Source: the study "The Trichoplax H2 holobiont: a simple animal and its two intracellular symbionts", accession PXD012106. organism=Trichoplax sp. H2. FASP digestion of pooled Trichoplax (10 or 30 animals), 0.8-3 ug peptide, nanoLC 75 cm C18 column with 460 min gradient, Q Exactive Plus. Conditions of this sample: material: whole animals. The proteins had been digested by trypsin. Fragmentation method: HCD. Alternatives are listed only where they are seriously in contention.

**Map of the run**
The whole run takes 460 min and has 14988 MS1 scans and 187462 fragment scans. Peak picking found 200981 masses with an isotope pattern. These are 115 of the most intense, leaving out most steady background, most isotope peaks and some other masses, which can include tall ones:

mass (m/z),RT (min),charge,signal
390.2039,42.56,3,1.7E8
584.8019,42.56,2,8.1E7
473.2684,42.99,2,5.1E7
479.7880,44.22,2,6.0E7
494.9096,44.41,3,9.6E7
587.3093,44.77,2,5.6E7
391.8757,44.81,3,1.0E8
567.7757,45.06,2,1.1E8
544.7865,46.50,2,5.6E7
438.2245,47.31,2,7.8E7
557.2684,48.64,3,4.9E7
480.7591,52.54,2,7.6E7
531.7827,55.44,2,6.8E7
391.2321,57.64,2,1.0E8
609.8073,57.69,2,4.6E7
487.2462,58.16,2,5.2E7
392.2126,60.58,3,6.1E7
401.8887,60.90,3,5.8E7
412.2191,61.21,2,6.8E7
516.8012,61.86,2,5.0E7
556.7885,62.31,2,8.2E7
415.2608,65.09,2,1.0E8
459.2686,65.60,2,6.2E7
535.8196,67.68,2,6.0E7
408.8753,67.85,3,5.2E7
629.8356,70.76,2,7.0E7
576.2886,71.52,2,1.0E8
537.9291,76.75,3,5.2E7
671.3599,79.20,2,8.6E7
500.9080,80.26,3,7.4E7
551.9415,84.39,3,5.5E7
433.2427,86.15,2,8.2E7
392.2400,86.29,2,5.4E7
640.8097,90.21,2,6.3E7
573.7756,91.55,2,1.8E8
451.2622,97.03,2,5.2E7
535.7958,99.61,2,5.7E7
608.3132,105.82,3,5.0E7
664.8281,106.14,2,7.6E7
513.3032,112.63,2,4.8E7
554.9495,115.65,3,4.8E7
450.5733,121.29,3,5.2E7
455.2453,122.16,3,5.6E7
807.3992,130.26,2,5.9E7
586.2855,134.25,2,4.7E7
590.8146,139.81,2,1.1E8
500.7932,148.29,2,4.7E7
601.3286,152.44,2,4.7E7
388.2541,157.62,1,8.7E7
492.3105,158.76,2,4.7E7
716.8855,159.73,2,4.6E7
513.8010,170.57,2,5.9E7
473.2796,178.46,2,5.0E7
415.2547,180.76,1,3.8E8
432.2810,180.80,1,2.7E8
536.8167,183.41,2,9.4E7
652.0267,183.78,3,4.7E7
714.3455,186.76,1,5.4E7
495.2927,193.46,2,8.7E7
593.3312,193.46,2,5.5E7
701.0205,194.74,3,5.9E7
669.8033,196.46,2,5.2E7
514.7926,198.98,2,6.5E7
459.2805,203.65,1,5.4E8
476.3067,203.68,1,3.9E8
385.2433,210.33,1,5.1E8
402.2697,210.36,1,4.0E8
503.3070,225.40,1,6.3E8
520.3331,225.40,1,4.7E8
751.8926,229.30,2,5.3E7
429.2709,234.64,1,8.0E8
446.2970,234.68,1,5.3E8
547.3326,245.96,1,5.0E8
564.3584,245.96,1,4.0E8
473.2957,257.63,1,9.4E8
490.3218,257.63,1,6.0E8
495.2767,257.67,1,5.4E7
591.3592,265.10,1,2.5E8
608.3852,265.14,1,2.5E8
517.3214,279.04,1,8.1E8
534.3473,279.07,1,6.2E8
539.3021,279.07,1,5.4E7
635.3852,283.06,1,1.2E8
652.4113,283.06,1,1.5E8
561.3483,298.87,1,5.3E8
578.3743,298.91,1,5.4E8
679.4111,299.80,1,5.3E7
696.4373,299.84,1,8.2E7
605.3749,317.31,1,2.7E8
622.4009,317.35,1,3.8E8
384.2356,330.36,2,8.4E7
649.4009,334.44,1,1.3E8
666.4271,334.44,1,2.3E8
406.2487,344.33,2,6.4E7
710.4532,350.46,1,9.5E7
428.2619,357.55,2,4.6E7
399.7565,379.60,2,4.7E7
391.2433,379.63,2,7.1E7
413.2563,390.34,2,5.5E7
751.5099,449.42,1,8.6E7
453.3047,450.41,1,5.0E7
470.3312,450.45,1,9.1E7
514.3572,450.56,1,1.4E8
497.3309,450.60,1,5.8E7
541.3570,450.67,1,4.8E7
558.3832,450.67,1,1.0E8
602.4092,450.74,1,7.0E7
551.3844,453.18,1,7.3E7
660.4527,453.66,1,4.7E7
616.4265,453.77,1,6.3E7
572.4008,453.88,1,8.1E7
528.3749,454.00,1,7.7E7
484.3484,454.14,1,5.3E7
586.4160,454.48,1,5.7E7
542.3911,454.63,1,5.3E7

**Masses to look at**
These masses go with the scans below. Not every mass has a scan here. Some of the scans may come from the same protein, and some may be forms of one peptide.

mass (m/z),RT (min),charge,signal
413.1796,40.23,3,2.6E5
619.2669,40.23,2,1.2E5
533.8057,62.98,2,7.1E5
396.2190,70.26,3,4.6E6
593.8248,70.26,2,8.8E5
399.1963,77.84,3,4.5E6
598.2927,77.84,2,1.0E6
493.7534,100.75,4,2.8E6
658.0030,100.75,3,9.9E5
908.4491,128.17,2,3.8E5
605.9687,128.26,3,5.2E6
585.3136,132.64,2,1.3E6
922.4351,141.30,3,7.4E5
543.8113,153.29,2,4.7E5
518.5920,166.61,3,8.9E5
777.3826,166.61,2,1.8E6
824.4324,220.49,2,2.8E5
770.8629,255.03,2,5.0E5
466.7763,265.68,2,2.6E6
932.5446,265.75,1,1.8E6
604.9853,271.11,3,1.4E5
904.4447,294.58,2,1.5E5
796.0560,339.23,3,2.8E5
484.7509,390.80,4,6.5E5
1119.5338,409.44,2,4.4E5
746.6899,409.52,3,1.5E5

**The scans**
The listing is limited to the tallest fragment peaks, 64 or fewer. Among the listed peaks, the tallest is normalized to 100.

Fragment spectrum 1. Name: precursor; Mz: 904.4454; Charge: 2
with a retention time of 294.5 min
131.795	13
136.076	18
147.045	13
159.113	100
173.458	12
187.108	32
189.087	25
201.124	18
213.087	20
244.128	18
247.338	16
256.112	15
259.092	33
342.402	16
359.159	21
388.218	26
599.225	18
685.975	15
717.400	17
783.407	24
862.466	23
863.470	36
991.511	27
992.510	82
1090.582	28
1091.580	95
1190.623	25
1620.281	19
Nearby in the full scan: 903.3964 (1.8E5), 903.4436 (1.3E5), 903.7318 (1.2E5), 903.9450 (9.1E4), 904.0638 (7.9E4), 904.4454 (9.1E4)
Hits:
#1 VSGDTSGFEHVFVGELK (prob. 0.60)
Protein: Uridylate-specific endoribonuclease (TRIADDRAFT_37961, B3S1B2, Trichoplax adhaerens), if the peptide is right
Annotated peaks:
b2: 187.11
b3: 244.13
b4: 359.16
a2: 159.11
Likely interfering peptide: SVGDEEVVEFDVLSGPK (2+, m/z 903.44): y4 388.22, y8 862.47, y9 991.51, y10 1090.58

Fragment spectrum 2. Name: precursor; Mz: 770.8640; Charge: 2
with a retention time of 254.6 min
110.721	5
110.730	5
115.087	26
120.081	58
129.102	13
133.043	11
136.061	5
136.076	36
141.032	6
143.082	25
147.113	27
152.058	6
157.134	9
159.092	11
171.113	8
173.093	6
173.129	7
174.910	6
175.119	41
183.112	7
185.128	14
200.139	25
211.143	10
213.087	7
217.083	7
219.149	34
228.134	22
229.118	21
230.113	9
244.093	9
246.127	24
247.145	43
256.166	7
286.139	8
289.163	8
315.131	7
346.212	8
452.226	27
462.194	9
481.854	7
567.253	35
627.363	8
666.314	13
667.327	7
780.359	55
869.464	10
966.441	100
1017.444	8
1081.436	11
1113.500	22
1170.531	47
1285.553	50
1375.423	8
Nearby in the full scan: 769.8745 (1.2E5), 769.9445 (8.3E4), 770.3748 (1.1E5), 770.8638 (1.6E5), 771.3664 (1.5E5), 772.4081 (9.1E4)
Hits:
#1 AALDGFWNVDYNR (prob. 0.99)
Protein: Uridylate-specific endoribonuclease (TRIADDRAFT_37961, B3S1B2, Trichoplax adhaerens)
Annotated peaks:
y1: 175.12
y2: 289.16
y3: 452.23
y4: 567.25
y5: 666.31
y6: 780.36
y7: 966.44
y8: 1113.50
y9: 1170.53
y10: 1285.55
b2: 143.08
b3: 256.17
a2: 115.09
int AL-28: 157.13
int AL: 185.13
int LD: 229.12
int LDG: 286.14
imm(F): 120.08
imm(Y): 136.08
imm(W): 159.09

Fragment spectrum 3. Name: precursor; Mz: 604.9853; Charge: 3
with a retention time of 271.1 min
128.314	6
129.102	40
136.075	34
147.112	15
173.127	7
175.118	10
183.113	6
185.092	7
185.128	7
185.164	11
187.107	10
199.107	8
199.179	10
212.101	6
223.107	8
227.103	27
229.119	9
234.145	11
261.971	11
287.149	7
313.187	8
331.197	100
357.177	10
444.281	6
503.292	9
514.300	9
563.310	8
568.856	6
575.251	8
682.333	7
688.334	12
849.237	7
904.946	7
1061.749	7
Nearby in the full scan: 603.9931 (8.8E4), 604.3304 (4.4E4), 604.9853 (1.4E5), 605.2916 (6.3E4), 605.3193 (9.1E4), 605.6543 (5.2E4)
Hits: unassigned

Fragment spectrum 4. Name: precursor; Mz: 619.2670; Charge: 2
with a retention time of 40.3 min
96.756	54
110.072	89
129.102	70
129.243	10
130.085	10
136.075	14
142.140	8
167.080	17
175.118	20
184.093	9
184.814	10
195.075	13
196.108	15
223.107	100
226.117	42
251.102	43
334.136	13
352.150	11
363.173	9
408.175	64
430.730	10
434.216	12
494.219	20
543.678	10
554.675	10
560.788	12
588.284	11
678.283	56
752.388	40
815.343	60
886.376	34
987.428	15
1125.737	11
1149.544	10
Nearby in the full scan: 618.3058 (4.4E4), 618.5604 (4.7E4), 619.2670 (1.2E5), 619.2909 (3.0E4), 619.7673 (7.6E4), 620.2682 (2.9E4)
Hits:
#1 SYTAHEDC[+57.0215]VR (prob. 0.99)
Protein: CARD domain-containing protein (TRIADDRAFT_32738, B3SBJ1, Trichoplax adhaerens)
Annotated peaks:
y1: 175.12
y3: 434.22
y5: 678.28
y6: 815.34
y6^2: 408.18
y7: 886.38
y8: 987.43
y8^2: 494.22
b2: 251.10
b3: 352.15
b3-18: 334.14
a2: 223.11
imm(H): 110.07
imm(Y): 136.08

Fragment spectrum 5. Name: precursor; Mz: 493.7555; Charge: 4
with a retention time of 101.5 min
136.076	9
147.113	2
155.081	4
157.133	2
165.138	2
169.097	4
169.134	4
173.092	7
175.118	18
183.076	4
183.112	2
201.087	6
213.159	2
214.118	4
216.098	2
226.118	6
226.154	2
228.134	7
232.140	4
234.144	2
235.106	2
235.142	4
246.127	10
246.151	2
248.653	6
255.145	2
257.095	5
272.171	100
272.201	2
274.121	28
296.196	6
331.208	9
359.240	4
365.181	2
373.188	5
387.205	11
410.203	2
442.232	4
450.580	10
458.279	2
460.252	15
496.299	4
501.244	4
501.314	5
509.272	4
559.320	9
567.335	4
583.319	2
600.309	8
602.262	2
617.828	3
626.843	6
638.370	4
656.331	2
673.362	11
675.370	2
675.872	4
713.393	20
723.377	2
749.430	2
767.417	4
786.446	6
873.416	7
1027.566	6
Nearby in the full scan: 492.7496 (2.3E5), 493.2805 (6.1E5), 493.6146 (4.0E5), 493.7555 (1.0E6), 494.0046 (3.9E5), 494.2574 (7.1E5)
Hits:
#1 VNPVTGHEEPYFTPTKR (prob. 0.90)
Protein: Anoctamin (TRIADDRAFT_54261, B3RRJ5, Trichoplax adhaerens)
Annotated peaks:
y1: 175.12
y4: 501.31
y6: 749.43
b2: 214.12
imm(Y): 136.08
Likely interfering peptide: KPPQFIEAAHIAR (3+, m/z 493.28): b2 226.15, y3 359.24, y4 496.30, y5 567.34, y6 638.37, y7 767.42, y9 1027.57

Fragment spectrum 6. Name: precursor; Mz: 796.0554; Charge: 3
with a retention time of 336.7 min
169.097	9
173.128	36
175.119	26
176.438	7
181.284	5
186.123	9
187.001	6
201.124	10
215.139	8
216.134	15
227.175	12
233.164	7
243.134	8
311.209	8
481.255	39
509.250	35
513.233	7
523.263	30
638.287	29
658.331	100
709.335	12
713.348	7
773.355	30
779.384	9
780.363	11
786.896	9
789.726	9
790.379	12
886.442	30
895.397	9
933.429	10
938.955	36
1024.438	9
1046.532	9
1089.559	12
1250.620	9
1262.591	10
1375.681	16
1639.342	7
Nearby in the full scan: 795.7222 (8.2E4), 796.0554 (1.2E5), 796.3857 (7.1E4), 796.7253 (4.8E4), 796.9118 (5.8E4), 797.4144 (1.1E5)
Hits: not identified

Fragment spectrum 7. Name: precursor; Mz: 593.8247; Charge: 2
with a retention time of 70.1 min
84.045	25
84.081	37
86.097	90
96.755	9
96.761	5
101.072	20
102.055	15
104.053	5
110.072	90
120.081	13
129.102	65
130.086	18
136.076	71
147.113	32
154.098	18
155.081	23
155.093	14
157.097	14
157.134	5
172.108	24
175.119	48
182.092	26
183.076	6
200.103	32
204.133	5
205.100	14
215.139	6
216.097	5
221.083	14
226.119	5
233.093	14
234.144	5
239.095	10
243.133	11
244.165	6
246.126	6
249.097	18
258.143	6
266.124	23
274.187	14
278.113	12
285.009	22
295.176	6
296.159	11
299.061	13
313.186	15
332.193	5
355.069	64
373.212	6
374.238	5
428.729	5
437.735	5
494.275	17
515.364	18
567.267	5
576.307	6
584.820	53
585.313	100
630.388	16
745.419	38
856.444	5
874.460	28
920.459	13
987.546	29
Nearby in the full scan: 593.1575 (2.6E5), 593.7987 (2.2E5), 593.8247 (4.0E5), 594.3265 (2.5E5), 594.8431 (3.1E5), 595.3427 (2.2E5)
Hits:
#1 QALEDDKLVR (prob. 0.99)
Protein: Anoctamin (TRIADDRAFT_54261, B3RRJ5, Trichoplax adhaerens)
Annotated peaks:
y1: 175.12
y2: 274.19
y4: 515.36
y5: 630.39
y6: 745.42
y6^2: 373.21
y7: 874.46
y7^2: 437.74
y8: 987.55
y8^2: 494.28
b2: 200.10
b3: 313.19
y7-18: 856.44
y7-18^2: 428.73
b2-18: 182.09
b2-17: 183.08
b3-18: 295.18
b3-17: 296.16
a1: 101.07
a2: 172.11
p-18^2: 584.82
p-17^2: 585.31
int LE-28: 215.14
int LE: 243.13
imm(E-18): 84.05
imm(K-17): 84.08
imm(L/I): 86.10
imm(E): 102.06

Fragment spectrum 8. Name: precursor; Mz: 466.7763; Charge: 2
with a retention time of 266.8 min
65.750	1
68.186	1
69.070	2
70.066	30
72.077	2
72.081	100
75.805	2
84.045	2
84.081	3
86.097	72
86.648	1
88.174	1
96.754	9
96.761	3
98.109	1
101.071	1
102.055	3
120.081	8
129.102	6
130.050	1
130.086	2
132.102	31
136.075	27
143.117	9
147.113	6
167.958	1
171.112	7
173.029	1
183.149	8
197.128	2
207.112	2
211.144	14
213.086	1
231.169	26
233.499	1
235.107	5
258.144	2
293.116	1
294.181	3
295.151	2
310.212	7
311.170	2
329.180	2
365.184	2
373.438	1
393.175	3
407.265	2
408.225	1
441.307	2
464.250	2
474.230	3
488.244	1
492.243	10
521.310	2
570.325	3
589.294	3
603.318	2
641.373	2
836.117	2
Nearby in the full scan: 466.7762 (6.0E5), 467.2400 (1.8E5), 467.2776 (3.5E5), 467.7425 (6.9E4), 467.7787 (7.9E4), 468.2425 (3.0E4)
Hits:
#1 VASAYPIVL (prob. 0.99)
Protein: Uridylate-specific endoribonuclease (TRIADDRAFT_37961, B3S1B2, Trichoplax adhaerens)
Annotated peaks:
y1: 132.10
y2: 231.17
y4: 441.31
b2: 171.11
b3: 258.14
b4: 329.18
b5: 492.24
b6: 589.29
b4-18: 311.17
b5-18: 474.23
a2: 143.12
a5: 464.25
int PI-28: 183.15
int AY-28: 207.11
int PI: 211.14
int AY: 235.11
int PIV: 310.21
int ASAY: 393.18
imm(P): 70.07
imm(V): 72.08
imm(L/I): 86.10
imm(Y): 136.08

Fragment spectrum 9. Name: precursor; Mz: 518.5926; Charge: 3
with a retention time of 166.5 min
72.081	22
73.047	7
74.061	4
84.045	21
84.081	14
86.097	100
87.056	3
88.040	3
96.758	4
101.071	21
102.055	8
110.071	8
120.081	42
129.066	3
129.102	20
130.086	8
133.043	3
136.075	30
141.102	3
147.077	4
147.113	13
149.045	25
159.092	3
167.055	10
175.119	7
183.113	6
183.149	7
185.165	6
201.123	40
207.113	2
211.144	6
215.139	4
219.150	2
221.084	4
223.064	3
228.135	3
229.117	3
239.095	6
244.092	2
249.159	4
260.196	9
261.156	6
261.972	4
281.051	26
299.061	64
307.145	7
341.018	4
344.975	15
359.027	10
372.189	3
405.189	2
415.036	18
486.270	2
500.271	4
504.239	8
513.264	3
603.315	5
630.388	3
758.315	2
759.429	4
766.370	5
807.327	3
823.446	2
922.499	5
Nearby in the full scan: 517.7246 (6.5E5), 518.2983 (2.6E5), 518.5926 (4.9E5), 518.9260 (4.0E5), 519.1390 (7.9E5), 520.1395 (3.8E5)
Hits:
#1 SSQPLFQYVNENK (prob. 0.99)
Protein: Uridylate-specific endoribonuclease (TRIADDRAFT_37961, B3S1B2, Trichoplax adhaerens)
Annotated peaks:
y1: 147.11
y1^2: 74.06
y2: 261.16
y4: 504.24
y5: 603.32
y6: 766.37
b5: 513.26
y1-18: 129.10
y1-17: 130.09
y3-18: 372.19
a2: 147.08
int QPLF: 486.27
imm(V): 72.08
imm(E-18): 84.05
imm(K-17): 84.08
imm(L/I): 86.10
imm(N): 87.06
imm(Q): 101.07
imm(E): 102.06
imm(F): 120.08
imm(Y): 136.08

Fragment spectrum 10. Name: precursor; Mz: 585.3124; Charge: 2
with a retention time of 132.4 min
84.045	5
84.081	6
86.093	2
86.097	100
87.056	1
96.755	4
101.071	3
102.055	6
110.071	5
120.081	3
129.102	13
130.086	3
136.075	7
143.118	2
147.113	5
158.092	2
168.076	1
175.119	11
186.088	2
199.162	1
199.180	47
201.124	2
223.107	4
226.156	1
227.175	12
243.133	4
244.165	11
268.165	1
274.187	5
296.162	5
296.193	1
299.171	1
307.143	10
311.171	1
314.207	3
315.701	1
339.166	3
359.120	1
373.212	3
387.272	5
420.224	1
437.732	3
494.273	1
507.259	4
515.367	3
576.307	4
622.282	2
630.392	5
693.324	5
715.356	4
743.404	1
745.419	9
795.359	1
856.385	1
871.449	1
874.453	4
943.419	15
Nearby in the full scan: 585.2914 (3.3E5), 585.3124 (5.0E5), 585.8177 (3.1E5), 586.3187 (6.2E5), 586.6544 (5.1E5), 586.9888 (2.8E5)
Relative to scan 7, the neutral mass is about 17.02 Da lighter. Shared peaks include that scan's y2, y4, y5, y6, y6^2, y7, y7^2 and y8^2. Moved by the same mass: scan 7's b3 to 296.16.
Hits:
#1 [-17.0265]-QALEDDKLVR (prob. 0.99)
Protein: Anoctamin (TRIADDRAFT_54261, B3RRJ5, Trichoplax adhaerens)
Annotated peaks:
y1: 175.12
y2: 274.19
y3: 387.27
y4: 515.37
y5: 630.39
y5^2: 315.70
y6: 745.42
y6^2: 373.21
y7: 874.45
y7^2: 437.73
y8^2: 494.27
b3: 296.16
y1-17: 158.09
a1: 84.05
a3: 268.17
p-18^2: 576.31
int LE: 243.13
imm(K-17): 84.08
imm(L/I): 86.10
imm(Q): 101.07
imm(E): 102.06
Likely interfering peptide: IISYADSLC[+57.0215]K (2+, m/z 585.29): y1 147.11, b2 227.18, y2 307.14, b3 314.21, y3 420.22, y4 507.26, y5 622.28, y6 693.32, y7 856.39, y8 943.42

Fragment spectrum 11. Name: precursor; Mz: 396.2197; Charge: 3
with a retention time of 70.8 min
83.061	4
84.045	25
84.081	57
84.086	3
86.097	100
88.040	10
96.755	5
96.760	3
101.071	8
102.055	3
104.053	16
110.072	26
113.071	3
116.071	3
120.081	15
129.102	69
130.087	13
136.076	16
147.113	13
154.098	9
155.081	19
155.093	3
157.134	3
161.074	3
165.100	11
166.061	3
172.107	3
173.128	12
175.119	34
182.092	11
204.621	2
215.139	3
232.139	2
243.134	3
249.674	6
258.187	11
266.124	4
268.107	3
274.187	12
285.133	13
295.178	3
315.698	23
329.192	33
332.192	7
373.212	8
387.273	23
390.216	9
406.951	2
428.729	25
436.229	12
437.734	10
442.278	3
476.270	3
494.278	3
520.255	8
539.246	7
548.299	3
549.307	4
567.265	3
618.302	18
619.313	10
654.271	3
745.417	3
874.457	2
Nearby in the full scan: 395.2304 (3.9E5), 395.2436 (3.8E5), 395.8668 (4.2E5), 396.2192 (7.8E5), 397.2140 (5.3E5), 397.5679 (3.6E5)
The same neutral mass as scan 7, at another charge. Shared peaks include scan 7's y1, y2, y6, y6^2, y7, y7^2 and y8^2.
Hits:
#1 QALEDDKLVR (prob. 0.99)
Protein: Anoctamin (TRIADDRAFT_54261, B3RRJ5, Trichoplax adhaerens)
Annotated peaks:
y1: 175.12
y2: 274.19
y3: 387.27
y4^2: 258.19
y5^2: 315.70
y6: 745.42
y6^2: 373.21
y7: 874.46
y7^2: 437.73
y8^2: 494.28
y4-17^2: 249.67
y7-18^2: 428.73
b2-18: 182.09
b3-18: 295.18
b5-18: 539.25
b6-18: 654.27
a1: 101.07
a2: 172.11
p-18^3: 390.22
imm(E-18): 84.05
imm(K-17): 84.08
imm(L/I): 86.10
imm(D): 88.04
imm(E): 102.06

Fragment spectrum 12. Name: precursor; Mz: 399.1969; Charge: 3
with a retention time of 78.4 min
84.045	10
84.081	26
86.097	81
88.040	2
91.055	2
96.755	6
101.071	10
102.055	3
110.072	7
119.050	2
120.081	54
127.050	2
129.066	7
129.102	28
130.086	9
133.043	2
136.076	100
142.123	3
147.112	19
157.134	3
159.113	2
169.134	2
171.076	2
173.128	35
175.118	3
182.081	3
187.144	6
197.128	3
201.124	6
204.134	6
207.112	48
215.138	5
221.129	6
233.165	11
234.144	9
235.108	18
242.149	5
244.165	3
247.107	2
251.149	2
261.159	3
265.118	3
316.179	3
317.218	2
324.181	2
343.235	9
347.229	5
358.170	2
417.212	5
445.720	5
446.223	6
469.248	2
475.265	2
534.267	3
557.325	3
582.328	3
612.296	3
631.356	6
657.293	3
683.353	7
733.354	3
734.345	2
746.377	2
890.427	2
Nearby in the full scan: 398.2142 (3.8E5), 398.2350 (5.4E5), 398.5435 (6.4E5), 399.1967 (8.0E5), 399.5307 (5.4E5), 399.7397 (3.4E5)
Hits:
#1 AYAGSDFHISK (prob. 0.99)
Protein: Uridylate-specific endoribonuclease (TRIADDRAFT_37961, B3S1B2, Trichoplax adhaerens)
Annotated peaks:
y1: 147.11
y2: 234.14
y3: 347.23
y5: 631.36
y5^2: 316.18
y6: 746.38
y7^2: 417.21
y8: 890.43
y8^2: 445.72
b2: 235.11
y1-18: 129.10
y1-17: 130.09
a2: 207.11
int AG-28: 101.07
int AG: 129.07
int IS-28: 173.13
int IS: 201.12
int HI: 251.15
imm(K-17): 84.08
imm(L/I): 86.10
imm(D): 88.04
imm(H): 110.07
imm(F): 120.08
imm(Y): 136.08

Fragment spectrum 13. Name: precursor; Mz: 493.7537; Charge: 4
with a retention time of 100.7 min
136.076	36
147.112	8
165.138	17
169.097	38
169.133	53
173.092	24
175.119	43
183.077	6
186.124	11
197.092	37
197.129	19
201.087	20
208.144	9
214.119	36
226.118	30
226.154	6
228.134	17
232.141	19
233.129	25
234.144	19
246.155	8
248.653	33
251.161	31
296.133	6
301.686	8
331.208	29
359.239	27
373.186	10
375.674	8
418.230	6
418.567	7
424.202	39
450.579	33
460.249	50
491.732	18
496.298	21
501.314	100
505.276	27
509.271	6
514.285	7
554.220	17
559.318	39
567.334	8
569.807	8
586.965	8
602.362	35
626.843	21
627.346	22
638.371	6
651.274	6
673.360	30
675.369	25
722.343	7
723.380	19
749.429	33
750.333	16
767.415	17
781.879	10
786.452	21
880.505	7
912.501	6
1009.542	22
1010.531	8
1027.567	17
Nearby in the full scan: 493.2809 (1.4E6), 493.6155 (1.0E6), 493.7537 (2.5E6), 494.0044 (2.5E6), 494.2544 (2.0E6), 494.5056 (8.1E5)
Same precursor as scan 5. Shared peaks include that scan's b2, y1, y4 and y6.
Hits:
#1 VNPVTGHEEPYFTPTKR (prob. 0.99)
Protein: Anoctamin (TRIADDRAFT_54261, B3RRJ5, Trichoplax adhaerens)
Annotated peaks:
y1: 175.12
y4: 501.31
y4^2: 251.16
y5: 602.36
y5^2: 301.69
y6: 749.43
y7: 912.50
y8: 1009.54
y8^2: 505.28
y13^2: 781.88
y15^3: 586.97
b2: 214.12
b2-17: 197.09
a2: 186.12
int TGH: 296.13
imm(Y): 136.08
Likely interfering peptide: KPPQFIEAAHIAR (3+, m/z 493.28): b2 226.15, y2 246.16, y3 359.24, y4 496.30, y5 567.33, y6 638.37, y7 767.42, y8 880.51, y9 1027.57

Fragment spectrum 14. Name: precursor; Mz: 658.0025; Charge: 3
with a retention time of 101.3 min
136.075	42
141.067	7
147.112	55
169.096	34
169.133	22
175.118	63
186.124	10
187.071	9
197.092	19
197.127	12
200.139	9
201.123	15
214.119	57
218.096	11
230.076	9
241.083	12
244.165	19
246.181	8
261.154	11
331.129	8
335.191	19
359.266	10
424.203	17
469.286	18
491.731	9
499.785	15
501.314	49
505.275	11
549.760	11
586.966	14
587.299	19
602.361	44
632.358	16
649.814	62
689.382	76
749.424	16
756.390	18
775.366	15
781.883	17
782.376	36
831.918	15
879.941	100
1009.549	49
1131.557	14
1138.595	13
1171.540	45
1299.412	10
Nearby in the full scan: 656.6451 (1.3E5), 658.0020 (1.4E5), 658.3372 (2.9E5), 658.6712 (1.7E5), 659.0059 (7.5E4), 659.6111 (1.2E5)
The same neutral mass as scan 13, in a different charge state. Recurring here: scan 13's y1, y4, y5, y6, y8, y8^2, y13^2 and y15^3.
Hits:
#1 VNPVTGHEEPYFTPTKR (prob. 0.99)
Protein: Anoctamin (TRIADDRAFT_54261, B3RRJ5, Trichoplax adhaerens)
Annotated peaks:
y1: 175.12
y4: 501.31
y5: 602.36
y6: 749.42
y8: 1009.55
y8^2: 505.28
y9: 1138.60
y13^2: 781.88
y15^2: 879.94
y15^3: 586.97
b2: 214.12
b2-17: 197.09
a2: 186.12
int PV-28: 169.13
int PV: 197.13
int VT: 201.12
imm(Y): 136.08
y15^3 isotope: 587.30

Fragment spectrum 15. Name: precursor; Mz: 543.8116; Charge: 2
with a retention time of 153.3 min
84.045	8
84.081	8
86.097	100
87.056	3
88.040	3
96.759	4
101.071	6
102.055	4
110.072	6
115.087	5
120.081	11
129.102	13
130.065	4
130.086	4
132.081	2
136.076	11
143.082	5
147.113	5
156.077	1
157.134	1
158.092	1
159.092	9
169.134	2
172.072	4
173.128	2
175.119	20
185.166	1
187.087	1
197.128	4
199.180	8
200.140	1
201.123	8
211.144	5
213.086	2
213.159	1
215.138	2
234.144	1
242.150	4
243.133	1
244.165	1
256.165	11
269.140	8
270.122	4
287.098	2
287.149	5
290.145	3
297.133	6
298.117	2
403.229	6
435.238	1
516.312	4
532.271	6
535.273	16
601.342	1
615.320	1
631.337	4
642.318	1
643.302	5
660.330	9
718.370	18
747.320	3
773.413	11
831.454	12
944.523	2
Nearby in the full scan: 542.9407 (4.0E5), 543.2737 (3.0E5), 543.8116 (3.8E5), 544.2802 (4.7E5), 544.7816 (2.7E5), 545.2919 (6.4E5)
Hits:
#1 AAIISDEIVR (prob. 0.99)
Protein: RING-type E3 ubiquitin-protein ligase PPIL2 (TRIADDRAFT_29227, B3S525, Trichoplax adhaerens)
Annotated peaks:
y1: 175.12
y4: 516.31
y5: 631.34
y6: 718.37
y7: 831.45
y8: 944.52
b2: 143.08
b3: 256.17
y1-17: 158.09
a2: 115.09
int IS-28: 173.13
int IV-28: 185.17
int IS: 201.12
int IV: 213.16
int EI-28: 215.14
int EI: 243.13
imm(E-18): 84.05
imm(L/I): 86.10
imm(D): 88.04
imm(E): 102.06
Likely interfering peptide: QWLQEIDR (2+, m/z 544.28): y2 290.15, y3 403.23, y4 532.27, y5 660.33, y6 773.41

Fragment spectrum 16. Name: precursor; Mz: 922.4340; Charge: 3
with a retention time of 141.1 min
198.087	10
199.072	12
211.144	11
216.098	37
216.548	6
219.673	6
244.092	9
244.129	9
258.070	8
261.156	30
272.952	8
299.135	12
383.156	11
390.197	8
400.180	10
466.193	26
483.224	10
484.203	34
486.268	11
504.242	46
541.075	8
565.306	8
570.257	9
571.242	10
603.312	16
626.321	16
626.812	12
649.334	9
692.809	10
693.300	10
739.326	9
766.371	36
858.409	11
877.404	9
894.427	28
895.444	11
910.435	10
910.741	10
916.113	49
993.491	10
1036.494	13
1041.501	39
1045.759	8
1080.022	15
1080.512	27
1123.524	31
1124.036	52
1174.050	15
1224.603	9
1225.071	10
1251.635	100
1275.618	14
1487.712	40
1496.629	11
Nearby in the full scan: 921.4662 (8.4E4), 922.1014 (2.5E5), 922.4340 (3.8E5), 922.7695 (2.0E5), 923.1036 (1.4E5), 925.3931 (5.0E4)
Hits:
#1 QSTTTSSSTSDKSSQPLFQYVNENK at M+1 (prob. 0.98)
Protein: Uridylate-specific endoribonuclease (TRIADDRAFT_37961, B3S1B2, Trichoplax adhaerens)
Annotated peaks:
y2: 261.16
y3: 390.20
y4: 504.24
y5: 603.31
y6: 766.37
y7: 894.43
y8: 1041.50
y10: 1251.64
y10^2: 626.32
y18^2: 1036.49
y19^2: 1080.02
y20^2: 1123.52
y21^2: 1174.05
b2: 216.10
b7: 693.30
y2-17: 244.13
y7-17: 877.40
b2-18: 198.09
b2-17: 199.07
b3-18: 299.14
b4-18: 400.18
b15-17: 1496.63
p-18^3: 916.11
int PL: 211.14
int NE: 244.09
int QPLF: 486.27
int PLFQY: 649.33

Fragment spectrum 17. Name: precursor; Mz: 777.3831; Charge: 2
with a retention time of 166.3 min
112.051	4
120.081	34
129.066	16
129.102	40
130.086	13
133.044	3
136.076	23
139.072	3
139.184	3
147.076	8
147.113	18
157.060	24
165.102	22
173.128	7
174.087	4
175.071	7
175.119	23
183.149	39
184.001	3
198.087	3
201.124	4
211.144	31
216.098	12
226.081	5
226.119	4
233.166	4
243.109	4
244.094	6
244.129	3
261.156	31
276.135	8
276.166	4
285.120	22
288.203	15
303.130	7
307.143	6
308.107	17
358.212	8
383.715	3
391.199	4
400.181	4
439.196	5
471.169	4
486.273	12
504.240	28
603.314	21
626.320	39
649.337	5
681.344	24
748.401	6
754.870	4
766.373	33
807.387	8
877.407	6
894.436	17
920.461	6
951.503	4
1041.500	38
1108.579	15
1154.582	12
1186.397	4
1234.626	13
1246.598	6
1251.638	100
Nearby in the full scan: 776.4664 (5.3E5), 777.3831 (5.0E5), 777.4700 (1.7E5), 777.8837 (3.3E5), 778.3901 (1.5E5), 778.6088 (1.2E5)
The same neutral mass as scan 9, at another charge and at about the same time. The peaks in common include scan 9's y1, y2, y4, y5 and y6.
Hits:
#1 SSQPLFQYVNENK (prob. 0.99)
Protein: Uridylate-specific endoribonuclease (TRIADDRAFT_37961, B3S1B2, Trichoplax adhaerens)
Annotated peaks:
y1: 147.11
y2: 261.16
y4: 504.24
y5: 603.31
y6: 766.37
y7: 894.44
y8: 1041.50
y9: 1154.58
y10: 1251.64
y10^2: 626.32
b2: 175.07
b3: 303.13
b4: 400.18
y1-18: 129.10
y1-17: 130.09
y2-17: 244.13
y7-17: 877.41
y10-17: 1234.63
y11-18^2: 681.34
b2-18: 157.06
b3-18: 285.12
a2: 147.08
int PL-28: 183.15
int SQ-18: 198.09
int PL: 211.14
int SQ: 216.10
int NE-18: 226.08
int QP: 226.12
int NE: 244.09
int FQ: 276.14
int PLF: 358.21
int QYV: 391.20
int FQY: 439.20
int QPLF: 486.27
int PLFQY: 649.34
int PLFQYV: 748.40
imm(F): 120.08
imm(Y): 136.08

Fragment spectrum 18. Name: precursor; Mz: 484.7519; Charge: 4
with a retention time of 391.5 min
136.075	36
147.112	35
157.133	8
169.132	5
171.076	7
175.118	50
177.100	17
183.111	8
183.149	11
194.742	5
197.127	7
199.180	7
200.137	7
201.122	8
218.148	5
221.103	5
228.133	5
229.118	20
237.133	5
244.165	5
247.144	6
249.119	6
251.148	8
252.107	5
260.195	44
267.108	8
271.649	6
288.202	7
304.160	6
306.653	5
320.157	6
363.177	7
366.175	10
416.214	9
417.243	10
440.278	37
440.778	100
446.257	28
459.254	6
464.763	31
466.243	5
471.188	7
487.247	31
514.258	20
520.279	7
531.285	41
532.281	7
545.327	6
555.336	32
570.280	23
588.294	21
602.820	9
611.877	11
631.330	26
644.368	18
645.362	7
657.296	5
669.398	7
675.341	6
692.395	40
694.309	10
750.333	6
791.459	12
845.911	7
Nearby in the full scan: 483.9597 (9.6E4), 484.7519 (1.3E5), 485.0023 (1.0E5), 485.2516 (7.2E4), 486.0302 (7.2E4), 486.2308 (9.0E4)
Hits:
#1 KVSGDTSGFEHVFVGELK (prob. 0.99)
Protein: Uridylate-specific endoribonuclease (TRIADDRAFT_37961, B3S1B2, Trichoplax adhaerens)
Annotated peaks:
y1: 147.11
y2: 260.20
y4: 446.26
y5: 545.33
y6: 692.40
y7: 791.46
y8^2: 464.76
y10^2: 602.82
y11^2: 631.33
y16^3: 570.28
b5: 487.25
b6: 588.29
y9-18^2: 520.28
y16-18^2: 845.91
a5: 459.25
int EHV: 366.18

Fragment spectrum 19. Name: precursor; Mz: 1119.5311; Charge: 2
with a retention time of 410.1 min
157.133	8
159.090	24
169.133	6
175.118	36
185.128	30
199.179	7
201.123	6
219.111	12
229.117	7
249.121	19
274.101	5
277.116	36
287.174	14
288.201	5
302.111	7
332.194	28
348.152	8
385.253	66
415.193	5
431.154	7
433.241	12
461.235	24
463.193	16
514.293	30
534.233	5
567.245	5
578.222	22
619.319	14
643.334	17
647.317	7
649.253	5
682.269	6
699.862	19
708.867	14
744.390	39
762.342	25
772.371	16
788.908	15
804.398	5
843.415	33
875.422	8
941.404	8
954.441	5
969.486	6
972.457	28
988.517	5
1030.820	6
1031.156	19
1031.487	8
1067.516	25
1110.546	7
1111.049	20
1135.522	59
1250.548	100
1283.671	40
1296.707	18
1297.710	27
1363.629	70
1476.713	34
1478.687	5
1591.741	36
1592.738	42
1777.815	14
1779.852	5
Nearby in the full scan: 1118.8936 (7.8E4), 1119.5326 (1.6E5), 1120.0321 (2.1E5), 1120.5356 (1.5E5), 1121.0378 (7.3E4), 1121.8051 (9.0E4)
Hits:
#1 IAFEWDLLDYEAEEEPLR (prob. 0.99)
Protein: Anoctamin (TRIADDRAFT_54261, B3RRJ5, Trichoplax adhaerens)
Annotated peaks:
y1: 175.12
y2: 288.20
y3: 385.25
y4: 514.29
y5: 643.33
y6: 772.37
y7: 843.42
y8: 972.46
y9: 1135.52
y10: 1250.55
y11: 1363.63
y12: 1476.71
y13: 1591.74
y14: 1777.82
b2: 185.13
b3: 332.19
b4: 461.24
b5: 647.32
b6: 762.34
b7: 875.42
b8: 988.52
y8-18: 954.44
a2: 157.13
a4: 433.24
a5: 619.32
int DL-28: 201.12
int AF: 219.11
int DL: 229.12
int FE-28: 249.12
int FE: 277.12
int WD: 302.11
int AFE: 348.15
int WDL: 415.19
int EWD: 431.15
int FEW: 463.19
int AFEW: 534.23
int FEWD: 578.22
imm(W): 159.09
y13 isotope: 1592.74

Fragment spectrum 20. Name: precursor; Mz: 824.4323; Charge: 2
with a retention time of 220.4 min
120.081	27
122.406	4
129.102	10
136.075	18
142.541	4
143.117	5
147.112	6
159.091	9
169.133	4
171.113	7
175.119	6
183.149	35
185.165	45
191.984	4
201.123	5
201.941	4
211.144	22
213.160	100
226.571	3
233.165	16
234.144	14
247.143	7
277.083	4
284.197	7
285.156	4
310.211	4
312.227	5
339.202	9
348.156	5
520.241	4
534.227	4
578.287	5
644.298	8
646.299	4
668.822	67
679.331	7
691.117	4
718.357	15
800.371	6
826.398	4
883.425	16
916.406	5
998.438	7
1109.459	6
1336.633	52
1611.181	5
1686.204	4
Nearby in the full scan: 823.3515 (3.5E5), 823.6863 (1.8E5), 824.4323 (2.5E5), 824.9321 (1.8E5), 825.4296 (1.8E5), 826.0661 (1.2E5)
Hits:
#1 VLVPLQDGFTTDQSK (prob. 0.99)
Protein: CARD domain-containing protein (TRIADDRAFT_32738, B3SBJ1, Trichoplax adhaerens)
Annotated peaks:
y1: 147.11
y2: 234.14
y5: 578.29
y6: 679.33
y7: 826.40
y8: 883.43
y9: 998.44
y12: 1336.63
y12^2: 668.82
y13^2: 718.36
b2: 213.16
b3: 312.23
y1-18: 129.10
y10-17: 1109.46
a2: 185.17
int PL-28: 183.15
int PL: 211.14
int LVP: 310.21
int PLQ: 339.20
imm(F): 120.08

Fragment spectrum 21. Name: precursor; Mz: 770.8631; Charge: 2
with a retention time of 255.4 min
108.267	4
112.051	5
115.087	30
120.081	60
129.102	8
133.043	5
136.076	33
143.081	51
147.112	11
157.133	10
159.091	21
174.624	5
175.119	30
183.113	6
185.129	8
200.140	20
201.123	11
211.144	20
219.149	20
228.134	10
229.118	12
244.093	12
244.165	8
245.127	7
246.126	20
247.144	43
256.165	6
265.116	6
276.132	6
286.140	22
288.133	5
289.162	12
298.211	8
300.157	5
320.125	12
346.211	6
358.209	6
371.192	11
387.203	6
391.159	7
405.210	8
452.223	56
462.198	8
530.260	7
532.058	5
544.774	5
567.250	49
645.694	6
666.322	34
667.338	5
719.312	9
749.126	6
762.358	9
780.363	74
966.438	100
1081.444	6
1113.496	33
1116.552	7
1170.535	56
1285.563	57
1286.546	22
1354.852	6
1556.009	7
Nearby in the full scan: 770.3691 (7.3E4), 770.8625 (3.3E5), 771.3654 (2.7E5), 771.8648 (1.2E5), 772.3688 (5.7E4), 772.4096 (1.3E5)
Same precursor as scan 2. Recurring here: scan 2's y2, y3, y4, y5, y6, y7, y9 and y10.
Hits:
#1 AALDGFWNVDYNR (prob. 0.99)
Protein: Uridylate-specific endoribonuclease (TRIADDRAFT_37961, B3S1B2, Trichoplax adhaerens)
Annotated peaks:
y1: 175.12
y2: 289.16
y3: 452.22
y4: 567.25
y5: 666.32
y6: 780.36
y7: 966.44
y9: 1170.54
y10: 1285.56
b2: 143.08
b3: 256.17
b4: 371.19
a2: 115.09
int AL-28: 157.13
int AL: 185.13
int LD-28: 201.12
int LD: 229.12
int LDG: 286.14
int ALD: 300.16
int DGF: 320.13
imm(F): 120.08
imm(Y): 136.08
imm(W): 159.09

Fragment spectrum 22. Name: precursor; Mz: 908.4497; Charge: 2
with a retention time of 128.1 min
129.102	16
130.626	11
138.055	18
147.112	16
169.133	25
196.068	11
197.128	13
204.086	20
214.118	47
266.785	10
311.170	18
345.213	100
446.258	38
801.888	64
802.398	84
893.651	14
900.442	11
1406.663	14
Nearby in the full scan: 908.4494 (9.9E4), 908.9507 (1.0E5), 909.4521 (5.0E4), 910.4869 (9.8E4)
Compared with scan 14, this peptide measures about 156.10 Da lighter. The peaks in common include that scan's b2. Shifted by that mass, divided by the ion's charge: scan 14's y4 to 345.21 (y3 here), y5 to 446.26 (y4 here), y15^2 to 801.89 (y14^2 here).
Hits:
#1 VNPVTGHEEPYFTPTK (prob. 0.90)
Protein: Anoctamin (TRIADDRAFT_54261, B3RRJ5, Trichoplax adhaerens)
Annotated peaks:
y1: 147.11
y3: 345.21
y4: 446.26
y12: 1406.66
y14^2: 801.89
b2: 214.12
b3: 311.17
y1-18: 129.10
int PV-28: 169.13
int PV: 197.13

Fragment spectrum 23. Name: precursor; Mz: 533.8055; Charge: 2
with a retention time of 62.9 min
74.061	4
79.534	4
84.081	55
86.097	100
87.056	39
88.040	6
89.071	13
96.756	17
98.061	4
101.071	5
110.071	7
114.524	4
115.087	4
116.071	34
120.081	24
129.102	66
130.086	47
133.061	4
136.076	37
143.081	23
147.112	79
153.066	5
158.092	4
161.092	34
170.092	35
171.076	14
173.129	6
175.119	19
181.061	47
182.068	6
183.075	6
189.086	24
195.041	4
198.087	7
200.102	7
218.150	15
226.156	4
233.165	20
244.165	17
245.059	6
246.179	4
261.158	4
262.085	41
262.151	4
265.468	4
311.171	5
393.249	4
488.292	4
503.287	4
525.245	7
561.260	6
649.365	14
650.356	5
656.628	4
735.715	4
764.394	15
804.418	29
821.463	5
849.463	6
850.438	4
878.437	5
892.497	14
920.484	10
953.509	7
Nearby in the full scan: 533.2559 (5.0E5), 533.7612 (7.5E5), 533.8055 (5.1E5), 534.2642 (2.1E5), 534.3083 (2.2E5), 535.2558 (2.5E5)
Hits:
#1 IFARPTYAK (prob. 0.55)
Protein: Uridylate-specific endoribonuclease (TRIADDRAFT_37961, B3S1B2, Trichoplax adhaerens), if the peptide is right
Annotated peaks:
y1: 147.11
y2: 218.15
y8: 953.51
b2: 261.16
b4: 488.29
b7: 849.46
b8: 920.48
y1-18: 129.10
y1-17: 130.09
a2: 233.17
a7: 821.46
a8: 892.50
imm(T): 74.06
imm(K-17): 84.08
imm(L/I): 86.10
imm(F): 120.08
imm(Y): 136.08

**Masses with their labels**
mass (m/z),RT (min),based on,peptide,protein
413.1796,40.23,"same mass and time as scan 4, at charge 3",SYTAHEDC[+57.0215]VR,CARD domain-containing protein (B3SBJ1)
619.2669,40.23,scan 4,SYTAHEDC[+57.0215]VR,CARD domain-containing protein (B3SBJ1)
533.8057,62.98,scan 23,IFARPTYAK (uncertain),"Uridylate-specific endoribonuclease (B3S1B2), if the peptide is right"
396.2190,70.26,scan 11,QALEDDKLVR,Anoctamin (B3RRJ5)
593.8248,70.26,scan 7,QALEDDKLVR,Anoctamin (B3RRJ5)
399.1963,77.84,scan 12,AYAGSDFHISK,Uridylate-specific endoribonuclease (B3S1B2)
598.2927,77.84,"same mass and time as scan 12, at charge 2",AYAGSDFHISK,Uridylate-specific endoribonuclease (B3S1B2)
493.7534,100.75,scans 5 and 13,VNPVTGHEEPYFTPTKR,Anoctamin (B3RRJ5)
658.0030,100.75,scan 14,VNPVTGHEEPYFTPTKR,Anoctamin (B3RRJ5)
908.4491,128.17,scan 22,VNPVTGHEEPYFTPTK,Anoctamin (B3RRJ5)
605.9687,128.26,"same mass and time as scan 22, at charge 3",VNPVTGHEEPYFTPTK,Anoctamin (B3RRJ5)
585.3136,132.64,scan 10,[-17.0265]-QALEDDKLVR,Anoctamin (B3RRJ5)
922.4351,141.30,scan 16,QSTTTSSSTSDKSSQPLFQYVNENK at M+1,Uridylate-specific endoribonuclease (B3S1B2)
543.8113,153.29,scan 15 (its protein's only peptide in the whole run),AAIISDEIVR,RING-type E3 ubiquitin-protein ligase PPIL2 (B3S525) (rests on one peptide)
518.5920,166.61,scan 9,SSQPLFQYVNENK,Uridylate-specific endoribonuclease (B3S1B2)
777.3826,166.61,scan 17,SSQPLFQYVNENK,Uridylate-specific endoribonuclease (B3S1B2)
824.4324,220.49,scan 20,VLVPLQDGFTTDQSK,CARD domain-containing protein (B3SBJ1)
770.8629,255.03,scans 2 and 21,AALDGFWNVDYNR,Uridylate-specific endoribonuclease (B3S1B2)
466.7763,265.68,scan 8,VASAYPIVL,Uridylate-specific endoribonuclease (B3S1B2)
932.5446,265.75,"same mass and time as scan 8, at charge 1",VASAYPIVL,Uridylate-specific endoribonuclease (B3S1B2)
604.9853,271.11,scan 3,unknown,-
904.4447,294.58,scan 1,VSGDTSGFEHVFVGELK (uncertain),"Uridylate-specific endoribonuclease (B3S1B2), if the peptide is right"
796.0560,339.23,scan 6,unknown,-
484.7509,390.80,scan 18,KVSGDTSGFEHVFVGELK,Uridylate-specific endoribonuclease (B3S1B2)
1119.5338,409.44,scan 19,IAFEWDLLDYEAEEEPLR,Anoctamin (B3RRJ5)
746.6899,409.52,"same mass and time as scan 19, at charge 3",IAFEWDLLDYEAEEEPLR,Anoctamin (B3RRJ5)

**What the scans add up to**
- Scans 2, 8, 9, 12, 16, 17, 18 and 21: 6 peptides of Uridylate-specific endoribonuclease (TRIADDRAFT_37961, B3S1B2, Trichoplax adhaerens). These scans cover residues 27-75, 158-175 and 278-286 of its 286 residues. Scans 1 and 23 may belong here too.
- Scans 4 and 20: 2 peptides of CARD domain-containing protein (TRIADDRAFT_32738, B3SBJ1, Trichoplax adhaerens). These scans cover residues 274-288 and 1108-1117 of its 1226 residues.
- Scans 5, 7, 10, 11, 13, 14, 19 and 22: 4 peptides of Anoctamin (TRIADDRAFT_54261, B3RRJ5, Trichoplax adhaerens). These scans cover residues 421-438, 453-469 and 886-895 of its 900 residues.